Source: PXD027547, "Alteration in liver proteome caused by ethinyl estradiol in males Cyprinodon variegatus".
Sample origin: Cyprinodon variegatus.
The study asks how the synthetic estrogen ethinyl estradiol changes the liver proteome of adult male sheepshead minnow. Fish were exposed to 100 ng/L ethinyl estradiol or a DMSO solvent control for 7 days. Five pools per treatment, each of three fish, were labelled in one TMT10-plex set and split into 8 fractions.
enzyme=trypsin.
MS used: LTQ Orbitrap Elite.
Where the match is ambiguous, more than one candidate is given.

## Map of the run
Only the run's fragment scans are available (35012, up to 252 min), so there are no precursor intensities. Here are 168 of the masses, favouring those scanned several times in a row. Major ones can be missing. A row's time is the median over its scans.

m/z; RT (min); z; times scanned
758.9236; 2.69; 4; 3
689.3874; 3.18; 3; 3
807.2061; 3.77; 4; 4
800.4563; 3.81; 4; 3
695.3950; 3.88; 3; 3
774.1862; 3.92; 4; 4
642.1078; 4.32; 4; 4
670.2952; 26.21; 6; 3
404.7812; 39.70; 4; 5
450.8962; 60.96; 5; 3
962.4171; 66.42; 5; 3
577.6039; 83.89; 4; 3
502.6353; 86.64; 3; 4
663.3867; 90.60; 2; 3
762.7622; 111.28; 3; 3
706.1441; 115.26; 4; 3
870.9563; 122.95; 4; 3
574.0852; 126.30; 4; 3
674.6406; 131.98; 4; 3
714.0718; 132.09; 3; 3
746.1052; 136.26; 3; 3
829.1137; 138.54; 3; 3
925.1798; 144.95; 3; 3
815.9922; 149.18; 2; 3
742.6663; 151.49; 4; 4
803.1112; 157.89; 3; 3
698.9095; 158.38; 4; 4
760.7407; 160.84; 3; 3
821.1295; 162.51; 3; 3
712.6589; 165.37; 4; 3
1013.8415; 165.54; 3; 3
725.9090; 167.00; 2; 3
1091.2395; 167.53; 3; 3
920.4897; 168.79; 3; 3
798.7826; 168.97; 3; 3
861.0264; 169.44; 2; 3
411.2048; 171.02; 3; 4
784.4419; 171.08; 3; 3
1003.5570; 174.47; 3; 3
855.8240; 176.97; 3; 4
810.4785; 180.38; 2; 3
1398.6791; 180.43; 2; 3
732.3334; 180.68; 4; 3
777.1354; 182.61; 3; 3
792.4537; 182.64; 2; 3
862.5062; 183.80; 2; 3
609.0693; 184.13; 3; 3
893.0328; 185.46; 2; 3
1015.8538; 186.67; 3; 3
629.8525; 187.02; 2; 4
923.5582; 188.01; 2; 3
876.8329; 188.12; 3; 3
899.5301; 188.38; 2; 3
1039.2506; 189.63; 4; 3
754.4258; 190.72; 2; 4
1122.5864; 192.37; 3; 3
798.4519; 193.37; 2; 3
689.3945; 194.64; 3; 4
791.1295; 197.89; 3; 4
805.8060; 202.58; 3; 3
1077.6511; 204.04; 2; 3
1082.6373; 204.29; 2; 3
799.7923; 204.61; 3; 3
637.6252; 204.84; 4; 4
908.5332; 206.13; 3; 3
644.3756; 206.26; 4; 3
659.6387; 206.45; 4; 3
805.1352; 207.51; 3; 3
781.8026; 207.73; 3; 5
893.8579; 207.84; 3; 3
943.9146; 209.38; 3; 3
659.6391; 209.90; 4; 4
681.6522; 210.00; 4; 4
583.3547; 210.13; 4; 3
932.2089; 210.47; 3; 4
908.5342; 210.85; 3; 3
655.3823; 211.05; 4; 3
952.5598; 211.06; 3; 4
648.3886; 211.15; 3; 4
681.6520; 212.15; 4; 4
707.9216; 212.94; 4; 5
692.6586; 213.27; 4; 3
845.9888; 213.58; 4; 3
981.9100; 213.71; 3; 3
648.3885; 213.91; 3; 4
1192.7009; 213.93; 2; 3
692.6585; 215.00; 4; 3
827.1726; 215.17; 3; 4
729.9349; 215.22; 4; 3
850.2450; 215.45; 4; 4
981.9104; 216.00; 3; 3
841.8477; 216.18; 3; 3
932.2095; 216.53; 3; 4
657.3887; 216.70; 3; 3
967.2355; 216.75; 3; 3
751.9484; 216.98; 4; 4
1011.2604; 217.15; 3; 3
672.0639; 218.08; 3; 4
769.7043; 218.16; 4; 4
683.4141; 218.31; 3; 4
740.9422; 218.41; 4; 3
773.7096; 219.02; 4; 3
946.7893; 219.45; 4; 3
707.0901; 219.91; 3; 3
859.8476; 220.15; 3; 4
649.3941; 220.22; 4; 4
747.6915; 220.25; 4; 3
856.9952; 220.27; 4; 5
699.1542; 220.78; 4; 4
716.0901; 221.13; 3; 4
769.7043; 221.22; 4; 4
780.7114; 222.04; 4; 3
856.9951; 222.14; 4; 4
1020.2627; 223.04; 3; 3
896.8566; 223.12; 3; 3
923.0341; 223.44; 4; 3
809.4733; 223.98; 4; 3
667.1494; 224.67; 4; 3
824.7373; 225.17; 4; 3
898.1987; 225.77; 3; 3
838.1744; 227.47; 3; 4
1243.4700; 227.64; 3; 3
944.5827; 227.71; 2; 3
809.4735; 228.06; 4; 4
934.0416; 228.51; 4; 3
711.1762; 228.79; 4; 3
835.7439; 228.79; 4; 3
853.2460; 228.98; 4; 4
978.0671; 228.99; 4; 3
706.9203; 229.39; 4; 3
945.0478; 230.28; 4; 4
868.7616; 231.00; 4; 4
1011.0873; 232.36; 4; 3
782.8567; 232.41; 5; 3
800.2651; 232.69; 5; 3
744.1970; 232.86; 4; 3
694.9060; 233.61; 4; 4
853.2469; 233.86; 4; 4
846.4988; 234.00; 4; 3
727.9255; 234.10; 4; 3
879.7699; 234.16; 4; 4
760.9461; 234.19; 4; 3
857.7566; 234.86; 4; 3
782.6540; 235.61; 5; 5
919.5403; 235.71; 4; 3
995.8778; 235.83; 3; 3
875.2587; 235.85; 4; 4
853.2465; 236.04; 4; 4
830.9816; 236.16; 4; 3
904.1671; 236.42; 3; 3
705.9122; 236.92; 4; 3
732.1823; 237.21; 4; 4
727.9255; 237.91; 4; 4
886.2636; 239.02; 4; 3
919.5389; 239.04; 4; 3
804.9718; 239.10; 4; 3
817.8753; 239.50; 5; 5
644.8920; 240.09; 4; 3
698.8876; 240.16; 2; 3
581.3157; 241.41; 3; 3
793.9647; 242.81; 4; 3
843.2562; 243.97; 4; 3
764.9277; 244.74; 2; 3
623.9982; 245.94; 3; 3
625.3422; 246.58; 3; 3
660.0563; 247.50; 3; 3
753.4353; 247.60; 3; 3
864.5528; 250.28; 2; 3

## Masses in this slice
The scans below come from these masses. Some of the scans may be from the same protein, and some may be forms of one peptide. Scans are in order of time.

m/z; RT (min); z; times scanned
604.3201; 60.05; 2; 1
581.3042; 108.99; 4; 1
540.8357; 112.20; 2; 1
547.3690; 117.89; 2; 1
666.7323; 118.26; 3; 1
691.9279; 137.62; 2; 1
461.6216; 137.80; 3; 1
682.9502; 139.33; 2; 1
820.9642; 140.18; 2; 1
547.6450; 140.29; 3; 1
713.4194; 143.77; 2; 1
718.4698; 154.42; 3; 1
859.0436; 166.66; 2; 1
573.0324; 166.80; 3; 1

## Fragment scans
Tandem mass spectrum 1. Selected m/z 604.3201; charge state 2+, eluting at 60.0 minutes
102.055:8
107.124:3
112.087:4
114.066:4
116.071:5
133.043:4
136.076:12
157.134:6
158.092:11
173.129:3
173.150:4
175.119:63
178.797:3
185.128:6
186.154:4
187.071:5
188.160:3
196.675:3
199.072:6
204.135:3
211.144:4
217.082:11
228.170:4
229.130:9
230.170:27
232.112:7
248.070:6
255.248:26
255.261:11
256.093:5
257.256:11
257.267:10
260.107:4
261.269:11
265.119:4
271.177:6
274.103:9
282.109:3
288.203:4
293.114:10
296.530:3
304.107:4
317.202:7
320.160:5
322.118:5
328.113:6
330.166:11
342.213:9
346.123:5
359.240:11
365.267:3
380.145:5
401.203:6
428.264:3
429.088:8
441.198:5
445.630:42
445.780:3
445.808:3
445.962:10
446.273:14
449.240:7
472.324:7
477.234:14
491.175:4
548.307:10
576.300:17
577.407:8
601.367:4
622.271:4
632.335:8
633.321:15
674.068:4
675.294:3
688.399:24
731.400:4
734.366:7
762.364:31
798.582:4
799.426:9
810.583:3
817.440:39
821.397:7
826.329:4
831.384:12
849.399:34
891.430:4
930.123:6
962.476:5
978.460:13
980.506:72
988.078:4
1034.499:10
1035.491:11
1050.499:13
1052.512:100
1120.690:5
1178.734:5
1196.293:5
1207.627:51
Fragment assignments: 102.055 is imm E; 112.087 is imm R-17; 133.043 is imm C(cam); 158.092 is y1-17; 175.119 is y1; 229.130 is y2-17; 230.170 is cleaved tag; 256.093 is internal GES-18; 274.103 is internal GES; 317.202 is b1; 330.166 is internal ESL; 342.213 is y3-17; 359.240 is y3; 401.203 is internal ESLA; 428.264 is y4-18; 446.273 is y4; 449.240 is a2; 477.234 is b2; 548.307 is a3; 576.300 is b3; 632.335 is y6; 633.321 is b4; 731.400 is y7; 734.366 is a5; 762.364 is b5; 821.397 is a6; 831.384 is b6-18; 849.399 is b6; 891.430 is y8; 962.476 is b7; 1207.627 is precursor
Candidate: [TMT6plex]-SC[Carbamidomethyl]VGESLAR - firm, 99%
From: Cytochrome P450 2F5-like (A0A3Q2FQF3)

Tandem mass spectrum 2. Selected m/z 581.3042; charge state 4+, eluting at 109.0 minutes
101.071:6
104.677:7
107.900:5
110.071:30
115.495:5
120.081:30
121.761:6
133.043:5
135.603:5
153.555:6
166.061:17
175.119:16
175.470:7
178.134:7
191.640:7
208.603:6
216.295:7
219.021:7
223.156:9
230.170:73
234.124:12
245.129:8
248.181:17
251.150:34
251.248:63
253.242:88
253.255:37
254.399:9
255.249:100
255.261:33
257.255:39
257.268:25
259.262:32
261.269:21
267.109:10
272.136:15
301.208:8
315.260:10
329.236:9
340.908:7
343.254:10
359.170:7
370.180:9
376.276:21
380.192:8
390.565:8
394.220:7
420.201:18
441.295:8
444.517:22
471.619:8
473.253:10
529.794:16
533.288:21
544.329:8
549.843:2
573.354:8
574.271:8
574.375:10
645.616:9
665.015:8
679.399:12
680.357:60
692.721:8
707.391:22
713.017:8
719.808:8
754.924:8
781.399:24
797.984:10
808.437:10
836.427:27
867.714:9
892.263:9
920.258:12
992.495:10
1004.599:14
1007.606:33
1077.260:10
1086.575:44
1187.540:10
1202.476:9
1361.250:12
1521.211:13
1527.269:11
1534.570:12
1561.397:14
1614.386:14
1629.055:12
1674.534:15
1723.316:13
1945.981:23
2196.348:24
Fragment assignments: 110.071 is imm H; 120.081 is imm F; 175.119 is y1; 223.156 is a2; 230.170 is cleaved tag; 251.150 is b2; 359.170 is internal PFN; 380.192 is b3; 420.201 is y3; 533.288 is y4; 544.329 is internal K[TMT6plex]GE; 680.357 is y5; 707.391 is internal EYK[TMT6plex]G; 781.399 is y6; 992.495 is y8; 1086.575 is b7
Candidate: LHEYK[TMT6plex]GEPFNPTFLMNR - firm, 99%
From: Cytochrome P450 2F5-like (A0A3Q2FQF3)

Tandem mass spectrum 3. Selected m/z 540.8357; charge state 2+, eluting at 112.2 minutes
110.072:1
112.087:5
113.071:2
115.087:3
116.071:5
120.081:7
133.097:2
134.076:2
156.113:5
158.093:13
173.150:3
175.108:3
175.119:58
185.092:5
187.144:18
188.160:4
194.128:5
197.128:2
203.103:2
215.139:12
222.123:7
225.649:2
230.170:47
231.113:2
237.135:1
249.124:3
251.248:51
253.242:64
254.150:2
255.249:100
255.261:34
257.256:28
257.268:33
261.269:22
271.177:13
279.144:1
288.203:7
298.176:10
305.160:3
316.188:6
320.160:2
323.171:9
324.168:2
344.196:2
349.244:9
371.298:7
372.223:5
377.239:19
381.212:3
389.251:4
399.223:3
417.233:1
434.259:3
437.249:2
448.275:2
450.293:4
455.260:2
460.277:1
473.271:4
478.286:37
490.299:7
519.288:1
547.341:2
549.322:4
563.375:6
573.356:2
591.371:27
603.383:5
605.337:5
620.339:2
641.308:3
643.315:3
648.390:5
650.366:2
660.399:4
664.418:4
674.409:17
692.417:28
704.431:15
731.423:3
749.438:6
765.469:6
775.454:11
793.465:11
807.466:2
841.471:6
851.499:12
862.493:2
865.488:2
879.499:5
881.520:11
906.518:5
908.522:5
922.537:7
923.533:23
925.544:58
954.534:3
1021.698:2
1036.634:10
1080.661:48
Fragment assignments: 112.087 is imm R-17; 120.081 is imm F; 158.093 is y1-17; 175.119 is y1; 230.170 is cleaved tag; 271.177 is y2-17; 288.203 is y2; 298.176 is internal TLT-18; 316.188 is internal TLT; 349.244 is a1; 372.223 is y3-17; 377.239 is b1; 389.251 is y3; 417.233 is internal TLTT; 450.293 is a2; 460.277 is b2-18; 473.271 is y4-17; 478.286 is b2; 490.299 is y4; 563.375 is a3; 573.356 is b3-18; 591.371 is b3; 603.383 is y5; 674.409 is b4-18; 692.417 is b4; 704.431 is y6; 765.469 is a5; 775.454 is b5-18; 793.465 is b5; 1080.661 is precursor
Candidate: [TMT6plex]-FTLTTLR - firm, 99%
From: Cytochrome P450 2F5-like (A0A3Q2FQF3)

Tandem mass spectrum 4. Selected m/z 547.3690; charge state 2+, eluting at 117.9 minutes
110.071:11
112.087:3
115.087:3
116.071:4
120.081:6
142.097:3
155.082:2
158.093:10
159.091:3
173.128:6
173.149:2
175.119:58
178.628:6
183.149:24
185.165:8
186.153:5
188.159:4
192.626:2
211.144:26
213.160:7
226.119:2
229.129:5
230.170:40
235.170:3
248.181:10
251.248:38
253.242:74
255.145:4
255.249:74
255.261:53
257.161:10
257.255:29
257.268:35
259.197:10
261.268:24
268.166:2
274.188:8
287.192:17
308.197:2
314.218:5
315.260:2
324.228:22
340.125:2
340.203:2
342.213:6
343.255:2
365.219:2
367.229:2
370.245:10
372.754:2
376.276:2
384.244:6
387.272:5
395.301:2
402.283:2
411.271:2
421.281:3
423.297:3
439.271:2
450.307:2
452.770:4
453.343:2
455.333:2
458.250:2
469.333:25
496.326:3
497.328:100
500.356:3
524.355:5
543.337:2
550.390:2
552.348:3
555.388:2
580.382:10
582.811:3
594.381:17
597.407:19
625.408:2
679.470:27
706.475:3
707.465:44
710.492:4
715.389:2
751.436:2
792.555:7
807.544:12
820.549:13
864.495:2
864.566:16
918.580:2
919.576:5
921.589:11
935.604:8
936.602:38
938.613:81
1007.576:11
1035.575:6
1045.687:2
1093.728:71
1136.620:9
Fragment assignments: 112.087 is imm R-17; 158.093 is y1-17; 175.119 is y1; 230.170 is cleaved tag; 257.161 is y2-17; 259.197 is a1; 274.188 is y2; 287.192 is b1; 308.197 is internal PLP; 324.228 is internal LPI; 370.245 is y3-17; 384.244 is b2; 387.272 is y3; 421.281 is internal PLPI; 423.297 is internal PILV; 469.333 is a3; 497.328 is b3; 500.356 is y4; 580.382 is y5-17; 594.381 is b4; 597.407 is y5; 679.470 is a5; 707.465 is b5; 710.492 is y6; 792.555 is a6; 807.544 is y7; 820.549 is b6; 1093.728 is precursor
Candidate: [TMT6plex]-GPLPILVR - firm, 99%
From: Cytochrome P450 2F5-like (A0A3Q2FQF3)

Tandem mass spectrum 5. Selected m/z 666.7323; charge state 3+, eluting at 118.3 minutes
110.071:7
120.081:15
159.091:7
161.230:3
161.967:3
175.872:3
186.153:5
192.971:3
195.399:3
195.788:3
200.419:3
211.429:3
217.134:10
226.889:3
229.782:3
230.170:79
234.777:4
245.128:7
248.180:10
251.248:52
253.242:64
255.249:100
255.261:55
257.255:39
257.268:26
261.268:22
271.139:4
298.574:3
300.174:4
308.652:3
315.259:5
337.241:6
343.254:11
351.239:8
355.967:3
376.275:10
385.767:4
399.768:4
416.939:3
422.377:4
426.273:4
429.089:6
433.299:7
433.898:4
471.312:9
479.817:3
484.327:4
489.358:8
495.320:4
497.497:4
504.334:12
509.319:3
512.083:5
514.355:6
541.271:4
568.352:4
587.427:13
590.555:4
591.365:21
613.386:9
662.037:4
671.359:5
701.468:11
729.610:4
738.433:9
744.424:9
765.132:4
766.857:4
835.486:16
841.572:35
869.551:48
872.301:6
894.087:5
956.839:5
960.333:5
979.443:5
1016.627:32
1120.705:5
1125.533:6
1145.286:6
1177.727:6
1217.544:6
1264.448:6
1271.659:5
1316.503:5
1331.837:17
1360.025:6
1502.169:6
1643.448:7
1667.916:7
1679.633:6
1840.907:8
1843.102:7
Fragment assignments: 120.081 is imm F; 230.170 is cleaved tag; 351.239 is b2(2+); 376.275 is y1; 399.768 is b3(2+); 433.299 is y2; 504.334 is y3; 587.427 is b1; 591.365 is y4; 701.468 is b2; 738.433 is y5; 835.486 is y6; 869.551 is b4; 1016.627 is b5
Candidate: [TMT6plex]-K[TMT6plex]NPAFFPFSAGK[TMT6plex] - firm, 99%
From: Cytochrome P450 2F5-like (A0A3Q2FQF3)

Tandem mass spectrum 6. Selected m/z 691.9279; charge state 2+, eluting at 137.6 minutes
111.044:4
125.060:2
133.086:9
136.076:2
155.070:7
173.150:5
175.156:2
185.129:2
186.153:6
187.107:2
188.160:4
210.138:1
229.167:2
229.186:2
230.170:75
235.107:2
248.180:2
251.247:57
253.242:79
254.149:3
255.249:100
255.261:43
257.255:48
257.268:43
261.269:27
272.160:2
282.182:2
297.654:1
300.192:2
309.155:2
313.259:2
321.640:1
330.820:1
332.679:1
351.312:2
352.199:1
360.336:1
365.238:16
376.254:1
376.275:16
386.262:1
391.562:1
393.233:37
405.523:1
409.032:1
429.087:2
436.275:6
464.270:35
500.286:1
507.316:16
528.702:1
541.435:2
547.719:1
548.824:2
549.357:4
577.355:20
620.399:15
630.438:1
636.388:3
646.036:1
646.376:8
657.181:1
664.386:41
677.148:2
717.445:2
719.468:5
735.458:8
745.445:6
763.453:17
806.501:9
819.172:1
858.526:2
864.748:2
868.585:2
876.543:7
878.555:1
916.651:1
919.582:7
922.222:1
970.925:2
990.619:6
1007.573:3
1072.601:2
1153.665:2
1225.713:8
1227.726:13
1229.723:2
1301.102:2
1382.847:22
Fragment assignments: 136.076 is imm Y; 230.170 is cleaved tag; 254.149 is internal ALS-18; 272.160 is internal ALS; 282.182 is internal LSV-18; 300.192 is internal LSV; 365.238 is a1; 376.275 is y1; 393.233 is b1; 436.275 is a2; 464.270 is b2; 507.316 is y2; 549.357 is a3; 577.355 is b3; 620.399 is y3; 636.388 is a4; 646.376 is b4-18; 664.386 is b4; 719.468 is y4; 735.458 is a5; 745.445 is b5-18; 763.453 is b5; 806.501 is y5; 858.526 is b6-18; 876.543 is b6; 919.582 is y6; 990.619 is y7; 1007.573 is b7; 1382.847 is precursor
Candidate: [TMT6plex]-YALSVLMK[TMT6plex] - firm, 99%
From: Cytochrome P450 2F5-like (A0A3Q2FQF3)

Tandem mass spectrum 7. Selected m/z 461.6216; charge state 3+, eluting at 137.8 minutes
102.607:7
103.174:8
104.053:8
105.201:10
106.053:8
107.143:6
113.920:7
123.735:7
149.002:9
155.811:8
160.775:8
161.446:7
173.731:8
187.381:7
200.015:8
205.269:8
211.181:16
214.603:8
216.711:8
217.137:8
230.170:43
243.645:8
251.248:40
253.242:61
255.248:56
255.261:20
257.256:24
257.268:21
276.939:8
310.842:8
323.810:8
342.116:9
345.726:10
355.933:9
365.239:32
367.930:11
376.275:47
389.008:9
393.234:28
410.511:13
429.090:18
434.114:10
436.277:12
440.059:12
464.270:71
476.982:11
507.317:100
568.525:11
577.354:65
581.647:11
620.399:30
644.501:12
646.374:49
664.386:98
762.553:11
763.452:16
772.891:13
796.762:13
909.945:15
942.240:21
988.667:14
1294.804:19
Same neutral mass as scan 6, in a different charge state and at about the same time. Shared peaks include scan 6's b1, b2, b3, b4, b5, y1, y2 and y3.
Fragment assignments: 104.053 is imm M; 230.170 is cleaved tag; 365.239 is a1; 376.275 is y1; 393.234 is b1; 436.277 is a2; 464.270 is b2; 507.317 is y2; 577.354 is b3; 620.399 is y3; 646.374 is b4-18; 664.386 is b4; 763.452 is b5
Candidate: [TMT6plex]-YALSVLMK[TMT6plex] - firm, 99%
From: Cytochrome P450 2F5-like (A0A3Q2FQF3)

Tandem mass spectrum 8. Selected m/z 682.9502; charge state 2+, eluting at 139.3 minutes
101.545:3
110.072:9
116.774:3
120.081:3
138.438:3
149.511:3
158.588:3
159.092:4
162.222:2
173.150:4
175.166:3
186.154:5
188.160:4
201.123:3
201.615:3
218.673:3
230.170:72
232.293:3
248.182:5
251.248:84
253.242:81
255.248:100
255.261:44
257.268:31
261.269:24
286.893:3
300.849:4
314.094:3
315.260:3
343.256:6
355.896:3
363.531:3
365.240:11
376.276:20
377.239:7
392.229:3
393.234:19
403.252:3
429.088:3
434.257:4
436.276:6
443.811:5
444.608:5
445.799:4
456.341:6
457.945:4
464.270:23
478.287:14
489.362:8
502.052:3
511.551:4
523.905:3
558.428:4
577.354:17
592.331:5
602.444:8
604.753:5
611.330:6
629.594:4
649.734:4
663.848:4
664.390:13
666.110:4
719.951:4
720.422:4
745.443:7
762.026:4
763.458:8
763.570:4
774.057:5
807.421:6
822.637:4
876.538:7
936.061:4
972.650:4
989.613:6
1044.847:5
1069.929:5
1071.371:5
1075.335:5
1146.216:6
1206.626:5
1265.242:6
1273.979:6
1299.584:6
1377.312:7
Fragment assignments: 230.170 is cleaved tag; 365.240 is a1; 376.276 is y1; 393.234 is b1; 436.276 is a2; 464.270 is b2; 489.362 is y2; 577.354 is b3; 602.444 is y3; 664.390 is b4; 745.443 is b5-18; 763.458 is b5; 876.538 is b6
Candidate: [TMT6plex]-YALSVLIK[TMT6plex] - firm, 99%
From: a variant or close relative of Cytochrome P450 2F5-like (A0A3Q2FQF3)

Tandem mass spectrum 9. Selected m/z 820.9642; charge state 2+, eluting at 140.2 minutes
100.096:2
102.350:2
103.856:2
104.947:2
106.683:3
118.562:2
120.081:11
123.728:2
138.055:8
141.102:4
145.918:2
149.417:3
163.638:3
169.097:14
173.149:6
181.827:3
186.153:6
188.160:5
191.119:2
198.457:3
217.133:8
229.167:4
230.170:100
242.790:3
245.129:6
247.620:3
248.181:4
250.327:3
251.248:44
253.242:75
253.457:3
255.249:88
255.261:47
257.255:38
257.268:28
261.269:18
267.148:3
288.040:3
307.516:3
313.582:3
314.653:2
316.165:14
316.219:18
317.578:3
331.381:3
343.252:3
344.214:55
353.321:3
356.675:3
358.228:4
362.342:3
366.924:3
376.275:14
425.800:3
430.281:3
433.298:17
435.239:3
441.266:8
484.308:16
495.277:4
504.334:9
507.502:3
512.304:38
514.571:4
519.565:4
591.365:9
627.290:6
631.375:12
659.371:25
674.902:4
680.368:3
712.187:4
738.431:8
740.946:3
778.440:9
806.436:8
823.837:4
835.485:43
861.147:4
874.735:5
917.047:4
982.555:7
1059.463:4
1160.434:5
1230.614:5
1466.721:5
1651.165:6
Relative to scan 5, this peptide measures about 357.26 Da lighter. The peaks in common include scan 5's y1, y2, y3, y4, y5 and y6. Shifted by that mass: scan 5's b2 to 344.214 (b1 here), b5 to 659.371 (b4 here).
Fragment assignments: 120.081 is imm F; 230.170 is cleaved tag; 316.165 is internal PAF; 316.219 is a1; 344.214 is b1; 376.275 is y1; 433.298 is y2; 441.266 is b2; 484.308 is a3; 495.277 is b3-17; 504.334 is y3; 512.304 is b3; 591.365 is y4; 631.375 is a4; 659.371 is b4; 738.431 is y5; 778.440 is a5; 806.436 is b5; 835.485 is y6; 982.555 is y7
Candidate: [TMT6plex]-NPAFFPFSAGK[TMT6plex] - firm, 99%
From: Cytochrome P450 2F5-like (A0A3Q2FQF3)

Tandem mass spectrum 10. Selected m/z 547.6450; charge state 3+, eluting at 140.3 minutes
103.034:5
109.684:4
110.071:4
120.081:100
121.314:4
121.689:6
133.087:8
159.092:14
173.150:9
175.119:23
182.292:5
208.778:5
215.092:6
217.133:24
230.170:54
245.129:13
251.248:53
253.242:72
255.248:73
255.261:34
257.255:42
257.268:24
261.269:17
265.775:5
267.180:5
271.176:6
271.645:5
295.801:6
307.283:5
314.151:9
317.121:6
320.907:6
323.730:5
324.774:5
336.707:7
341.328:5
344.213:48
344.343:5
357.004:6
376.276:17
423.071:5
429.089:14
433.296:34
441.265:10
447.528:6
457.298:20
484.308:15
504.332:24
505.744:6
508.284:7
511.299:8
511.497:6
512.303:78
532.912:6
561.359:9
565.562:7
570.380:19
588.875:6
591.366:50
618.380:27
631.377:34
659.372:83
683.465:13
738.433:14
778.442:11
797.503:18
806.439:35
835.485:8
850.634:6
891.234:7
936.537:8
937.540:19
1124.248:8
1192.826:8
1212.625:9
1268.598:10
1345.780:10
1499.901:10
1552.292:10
The same neutral mass as scan 9, in a different charge state and at about the same time. The peaks in common include scan 9's b4, b5, y1, y2, y3, y4, y5 and y6.
Fragment assignments: 120.081 is imm F; 230.170 is cleaved tag; 344.213 is b1; 376.276 is y1; 433.296 is y2; 441.265 is b2; 484.308 is a3; 504.332 is y3; 512.303 is b3; 591.366 is y4; 631.377 is a4; 659.372 is b4; 738.433 is y5; 778.442 is a5; 806.439 is b5; 835.485 is y6
Candidate: [TMT6plex]-NPAFFPFSAGK[TMT6plex] - firm, 99%
From: Cytochrome P450 2F5-like (A0A3Q2FQF3)

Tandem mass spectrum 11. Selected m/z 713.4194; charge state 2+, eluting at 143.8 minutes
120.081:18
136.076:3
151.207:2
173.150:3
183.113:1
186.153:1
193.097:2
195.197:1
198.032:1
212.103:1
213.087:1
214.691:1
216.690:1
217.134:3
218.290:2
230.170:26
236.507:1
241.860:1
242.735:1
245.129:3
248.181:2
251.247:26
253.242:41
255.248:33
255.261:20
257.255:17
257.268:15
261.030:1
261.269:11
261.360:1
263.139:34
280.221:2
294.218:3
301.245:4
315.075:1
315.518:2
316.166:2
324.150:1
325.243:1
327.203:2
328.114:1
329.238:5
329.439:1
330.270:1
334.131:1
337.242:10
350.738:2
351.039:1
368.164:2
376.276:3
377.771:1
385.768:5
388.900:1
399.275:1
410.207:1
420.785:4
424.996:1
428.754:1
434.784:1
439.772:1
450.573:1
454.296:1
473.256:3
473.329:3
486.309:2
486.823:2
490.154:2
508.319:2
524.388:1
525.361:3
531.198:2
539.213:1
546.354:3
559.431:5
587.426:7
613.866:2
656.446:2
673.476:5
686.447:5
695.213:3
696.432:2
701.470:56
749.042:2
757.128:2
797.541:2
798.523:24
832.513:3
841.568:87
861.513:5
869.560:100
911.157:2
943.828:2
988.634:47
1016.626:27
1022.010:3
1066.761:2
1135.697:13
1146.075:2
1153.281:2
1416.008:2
Against scan 5, this peptide measures about 572.35 Da lighter. Recurring here: that scan's b1, b2, b4 and b5. Shifted by that mass: that scan's y6 to 263.139 (y2 here).
Fragment assignments: 120.081 is imm F; 230.170 is cleaved tag; 245.129 is y2-18; 263.139 is y2; 316.166 is internal PAF; 410.207 is y3; 559.431 is a1; 587.426 is b1; 673.476 is a2; 701.470 is b2; 798.523 is b3; 841.568 is a4; 869.560 is b4; 988.634 is a5; 1016.626 is b5
Candidate: [TMT6plex]-K[TMT6plex]NPAFFPF - good, 95%
From: Cytochrome P450 2F5-like (A0A3Q2FQF3)

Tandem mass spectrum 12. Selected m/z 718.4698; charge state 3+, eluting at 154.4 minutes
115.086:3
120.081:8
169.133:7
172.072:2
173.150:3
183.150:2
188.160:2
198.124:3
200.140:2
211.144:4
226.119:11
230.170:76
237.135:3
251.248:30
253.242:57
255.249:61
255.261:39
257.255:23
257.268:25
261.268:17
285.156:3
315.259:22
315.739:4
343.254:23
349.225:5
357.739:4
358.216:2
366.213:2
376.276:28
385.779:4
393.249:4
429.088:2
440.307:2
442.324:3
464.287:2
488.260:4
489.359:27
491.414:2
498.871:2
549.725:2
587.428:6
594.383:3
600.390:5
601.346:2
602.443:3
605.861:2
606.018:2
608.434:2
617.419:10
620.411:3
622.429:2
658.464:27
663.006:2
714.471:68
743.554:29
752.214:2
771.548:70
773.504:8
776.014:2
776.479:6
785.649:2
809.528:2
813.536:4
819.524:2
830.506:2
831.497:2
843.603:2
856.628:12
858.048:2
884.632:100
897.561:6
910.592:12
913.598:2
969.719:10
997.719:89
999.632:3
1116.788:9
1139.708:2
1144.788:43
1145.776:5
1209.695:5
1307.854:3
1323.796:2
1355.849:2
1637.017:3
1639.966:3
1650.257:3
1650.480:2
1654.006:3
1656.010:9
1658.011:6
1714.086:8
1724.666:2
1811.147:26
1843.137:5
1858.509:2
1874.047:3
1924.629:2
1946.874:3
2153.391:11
Fragment assignments: 230.170 is cleaved tag; 315.259 is a1; 343.254 is b1; 376.276 is y1; 440.307 is b2; 464.287 is b7-17(2+); 489.359 is y2; 594.383 is b4; 602.443 is y3; 773.504 is y5; 776.479 is b13(2+); 830.506 is b6-17; 897.561 is y15-17(2+); 1714.086 is y14; 1811.147 is y15; 2153.391 is precursor
Candidate: [TMT6plex]-LPPGPRPLPLIGNLLK[TMT6plex] - good, 90%
From: Cytochrome P450 2F5-like (A0A3Q2FQF3)
Likely also present: [TMT6plex]-K[TMT6plex]AIIIFVPVPQLK[TMT6plex] (3+), giving 617.419 is y3; 658.464 is b2; 714.471 is y4; 771.548 is b3; 813.536 is y5; 884.632 is b4; 910.592 is y6; 997.719 is b5; 1144.788 is b6

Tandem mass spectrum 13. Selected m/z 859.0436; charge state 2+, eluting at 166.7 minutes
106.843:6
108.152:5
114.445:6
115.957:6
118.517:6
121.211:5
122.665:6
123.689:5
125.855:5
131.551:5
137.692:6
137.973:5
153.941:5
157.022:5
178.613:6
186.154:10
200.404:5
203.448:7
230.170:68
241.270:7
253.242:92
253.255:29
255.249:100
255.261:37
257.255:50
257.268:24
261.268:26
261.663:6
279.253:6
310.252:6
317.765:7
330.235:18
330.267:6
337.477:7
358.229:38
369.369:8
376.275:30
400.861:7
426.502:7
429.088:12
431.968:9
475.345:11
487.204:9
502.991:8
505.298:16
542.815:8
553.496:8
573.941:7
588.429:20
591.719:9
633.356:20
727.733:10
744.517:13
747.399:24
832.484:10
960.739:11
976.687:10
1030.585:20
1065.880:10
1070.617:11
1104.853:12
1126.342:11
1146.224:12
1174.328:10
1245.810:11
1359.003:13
Fragment assignments: 230.170 is cleaved tag; 330.235 is a1; 358.229 is b1; 376.275 is y1; 475.345 is y2; 505.298 is b2; 588.429 is y3; 633.356 is b3; 744.517 is y5; 747.399 is b4; 1030.585 is b7
Candidate: [TMT6plex]-QFQNLLGVLVK[TMT6plex] - firm, 99%
From: Cytochrome P450 2F5-like (A0A3Q2FQF3)

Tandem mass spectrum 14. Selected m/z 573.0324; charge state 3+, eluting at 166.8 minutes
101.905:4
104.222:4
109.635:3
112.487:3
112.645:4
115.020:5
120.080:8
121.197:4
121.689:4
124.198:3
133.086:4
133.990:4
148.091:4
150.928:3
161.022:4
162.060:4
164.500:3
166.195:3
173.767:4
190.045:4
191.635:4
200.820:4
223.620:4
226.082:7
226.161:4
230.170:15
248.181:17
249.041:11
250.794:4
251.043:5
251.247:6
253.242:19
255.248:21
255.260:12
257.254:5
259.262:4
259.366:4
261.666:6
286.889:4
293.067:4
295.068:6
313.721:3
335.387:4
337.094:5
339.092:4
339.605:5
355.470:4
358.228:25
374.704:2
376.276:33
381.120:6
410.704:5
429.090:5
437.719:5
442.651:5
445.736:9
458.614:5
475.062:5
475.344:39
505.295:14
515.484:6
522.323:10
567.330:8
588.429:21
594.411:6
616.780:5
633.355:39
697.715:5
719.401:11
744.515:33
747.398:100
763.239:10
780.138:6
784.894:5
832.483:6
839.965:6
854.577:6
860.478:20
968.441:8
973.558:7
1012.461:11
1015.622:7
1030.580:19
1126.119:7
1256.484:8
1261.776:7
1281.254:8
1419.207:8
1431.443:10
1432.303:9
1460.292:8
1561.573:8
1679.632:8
The same neutral mass as scan 13, in a different charge state and at about the same time. Shared peaks include that scan's b2, b3, b4, b7, y1, y2, y3 and y5.
Fragment assignments: 120.080 is imm F; 230.170 is cleaved tag; 358.228 is b1; 376.276 is y1; 475.344 is y2; 505.295 is b2; 588.429 is y3; 633.355 is b3; 719.401 is a4; 744.515 is y5; 747.398 is b4; 832.483 is a5; 860.478 is b5; 973.558 is b6; 1030.580 is b7
Candidate: [TMT6plex]-QFQNLLGVLVK[TMT6plex] - firm, 99%
From: Cytochrome P450 2F5-like (A0A3Q2FQF3)

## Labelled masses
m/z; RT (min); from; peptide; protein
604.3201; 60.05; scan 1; [TMT6plex]-SC[Carbamidomethyl]VGESLAR; Cytochrome P450 2F5-like (A0A3Q2FQF3)
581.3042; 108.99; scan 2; LHEYK[TMT6plex]GEPFNPTFLMNR; Cytochrome P450 2F5-like (A0A3Q2FQF3)
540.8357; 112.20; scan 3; [TMT6plex]-FTLTTLR; Cytochrome P450 2F5-like (A0A3Q2FQF3)
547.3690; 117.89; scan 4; [TMT6plex]-GPLPILVR; Cytochrome P450 2F5-like (A0A3Q2FQF3)
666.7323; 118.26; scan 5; [TMT6plex]-K[TMT6plex]NPAFFPFSAGK[TMT6plex]; Cytochrome P450 2F5-like (A0A3Q2FQF3)
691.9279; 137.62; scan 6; [TMT6plex]-YALSVLMK[TMT6plex]; Cytochrome P450 2F5-like (A0A3Q2FQF3)
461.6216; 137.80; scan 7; [TMT6plex]-YALSVLMK[TMT6plex]; Cytochrome P450 2F5-like (A0A3Q2FQF3)
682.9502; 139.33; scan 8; [TMT6plex]-YALSVLIK[TMT6plex]; a variant or close relative of Cytochrome P450 2F5-like (A0A3Q2FQF3)
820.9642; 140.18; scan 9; [TMT6plex]-NPAFFPFSAGK[TMT6plex]; Cytochrome P450 2F5-like (A0A3Q2FQF3)
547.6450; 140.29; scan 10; [TMT6plex]-NPAFFPFSAGK[TMT6plex]; Cytochrome P450 2F5-like (A0A3Q2FQF3)
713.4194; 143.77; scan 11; [TMT6plex]-K[TMT6plex]NPAFFPF; Cytochrome P450 2F5-like (A0A3Q2FQF3)
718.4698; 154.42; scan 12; [TMT6plex]-LPPGPRPLPLIGNLLK[TMT6plex]; Cytochrome P450 2F5-like (A0A3Q2FQF3)
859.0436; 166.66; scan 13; [TMT6plex]-QFQNLLGVLVK[TMT6plex]; Cytochrome P450 2F5-like (A0A3Q2FQF3)
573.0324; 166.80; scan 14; [TMT6plex]-QFQNLLGVLVK[TMT6plex]; Cytochrome P450 2F5-like (A0A3Q2FQF3)

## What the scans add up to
- Scans 1, 2, 3, 4, 5, 6, 7, 8, 9, 10, 11, 12, 13 and 14: 11 peptides of Cytochrome P450 2F5-like (A0A3Q2FQF3) or of its close relatives.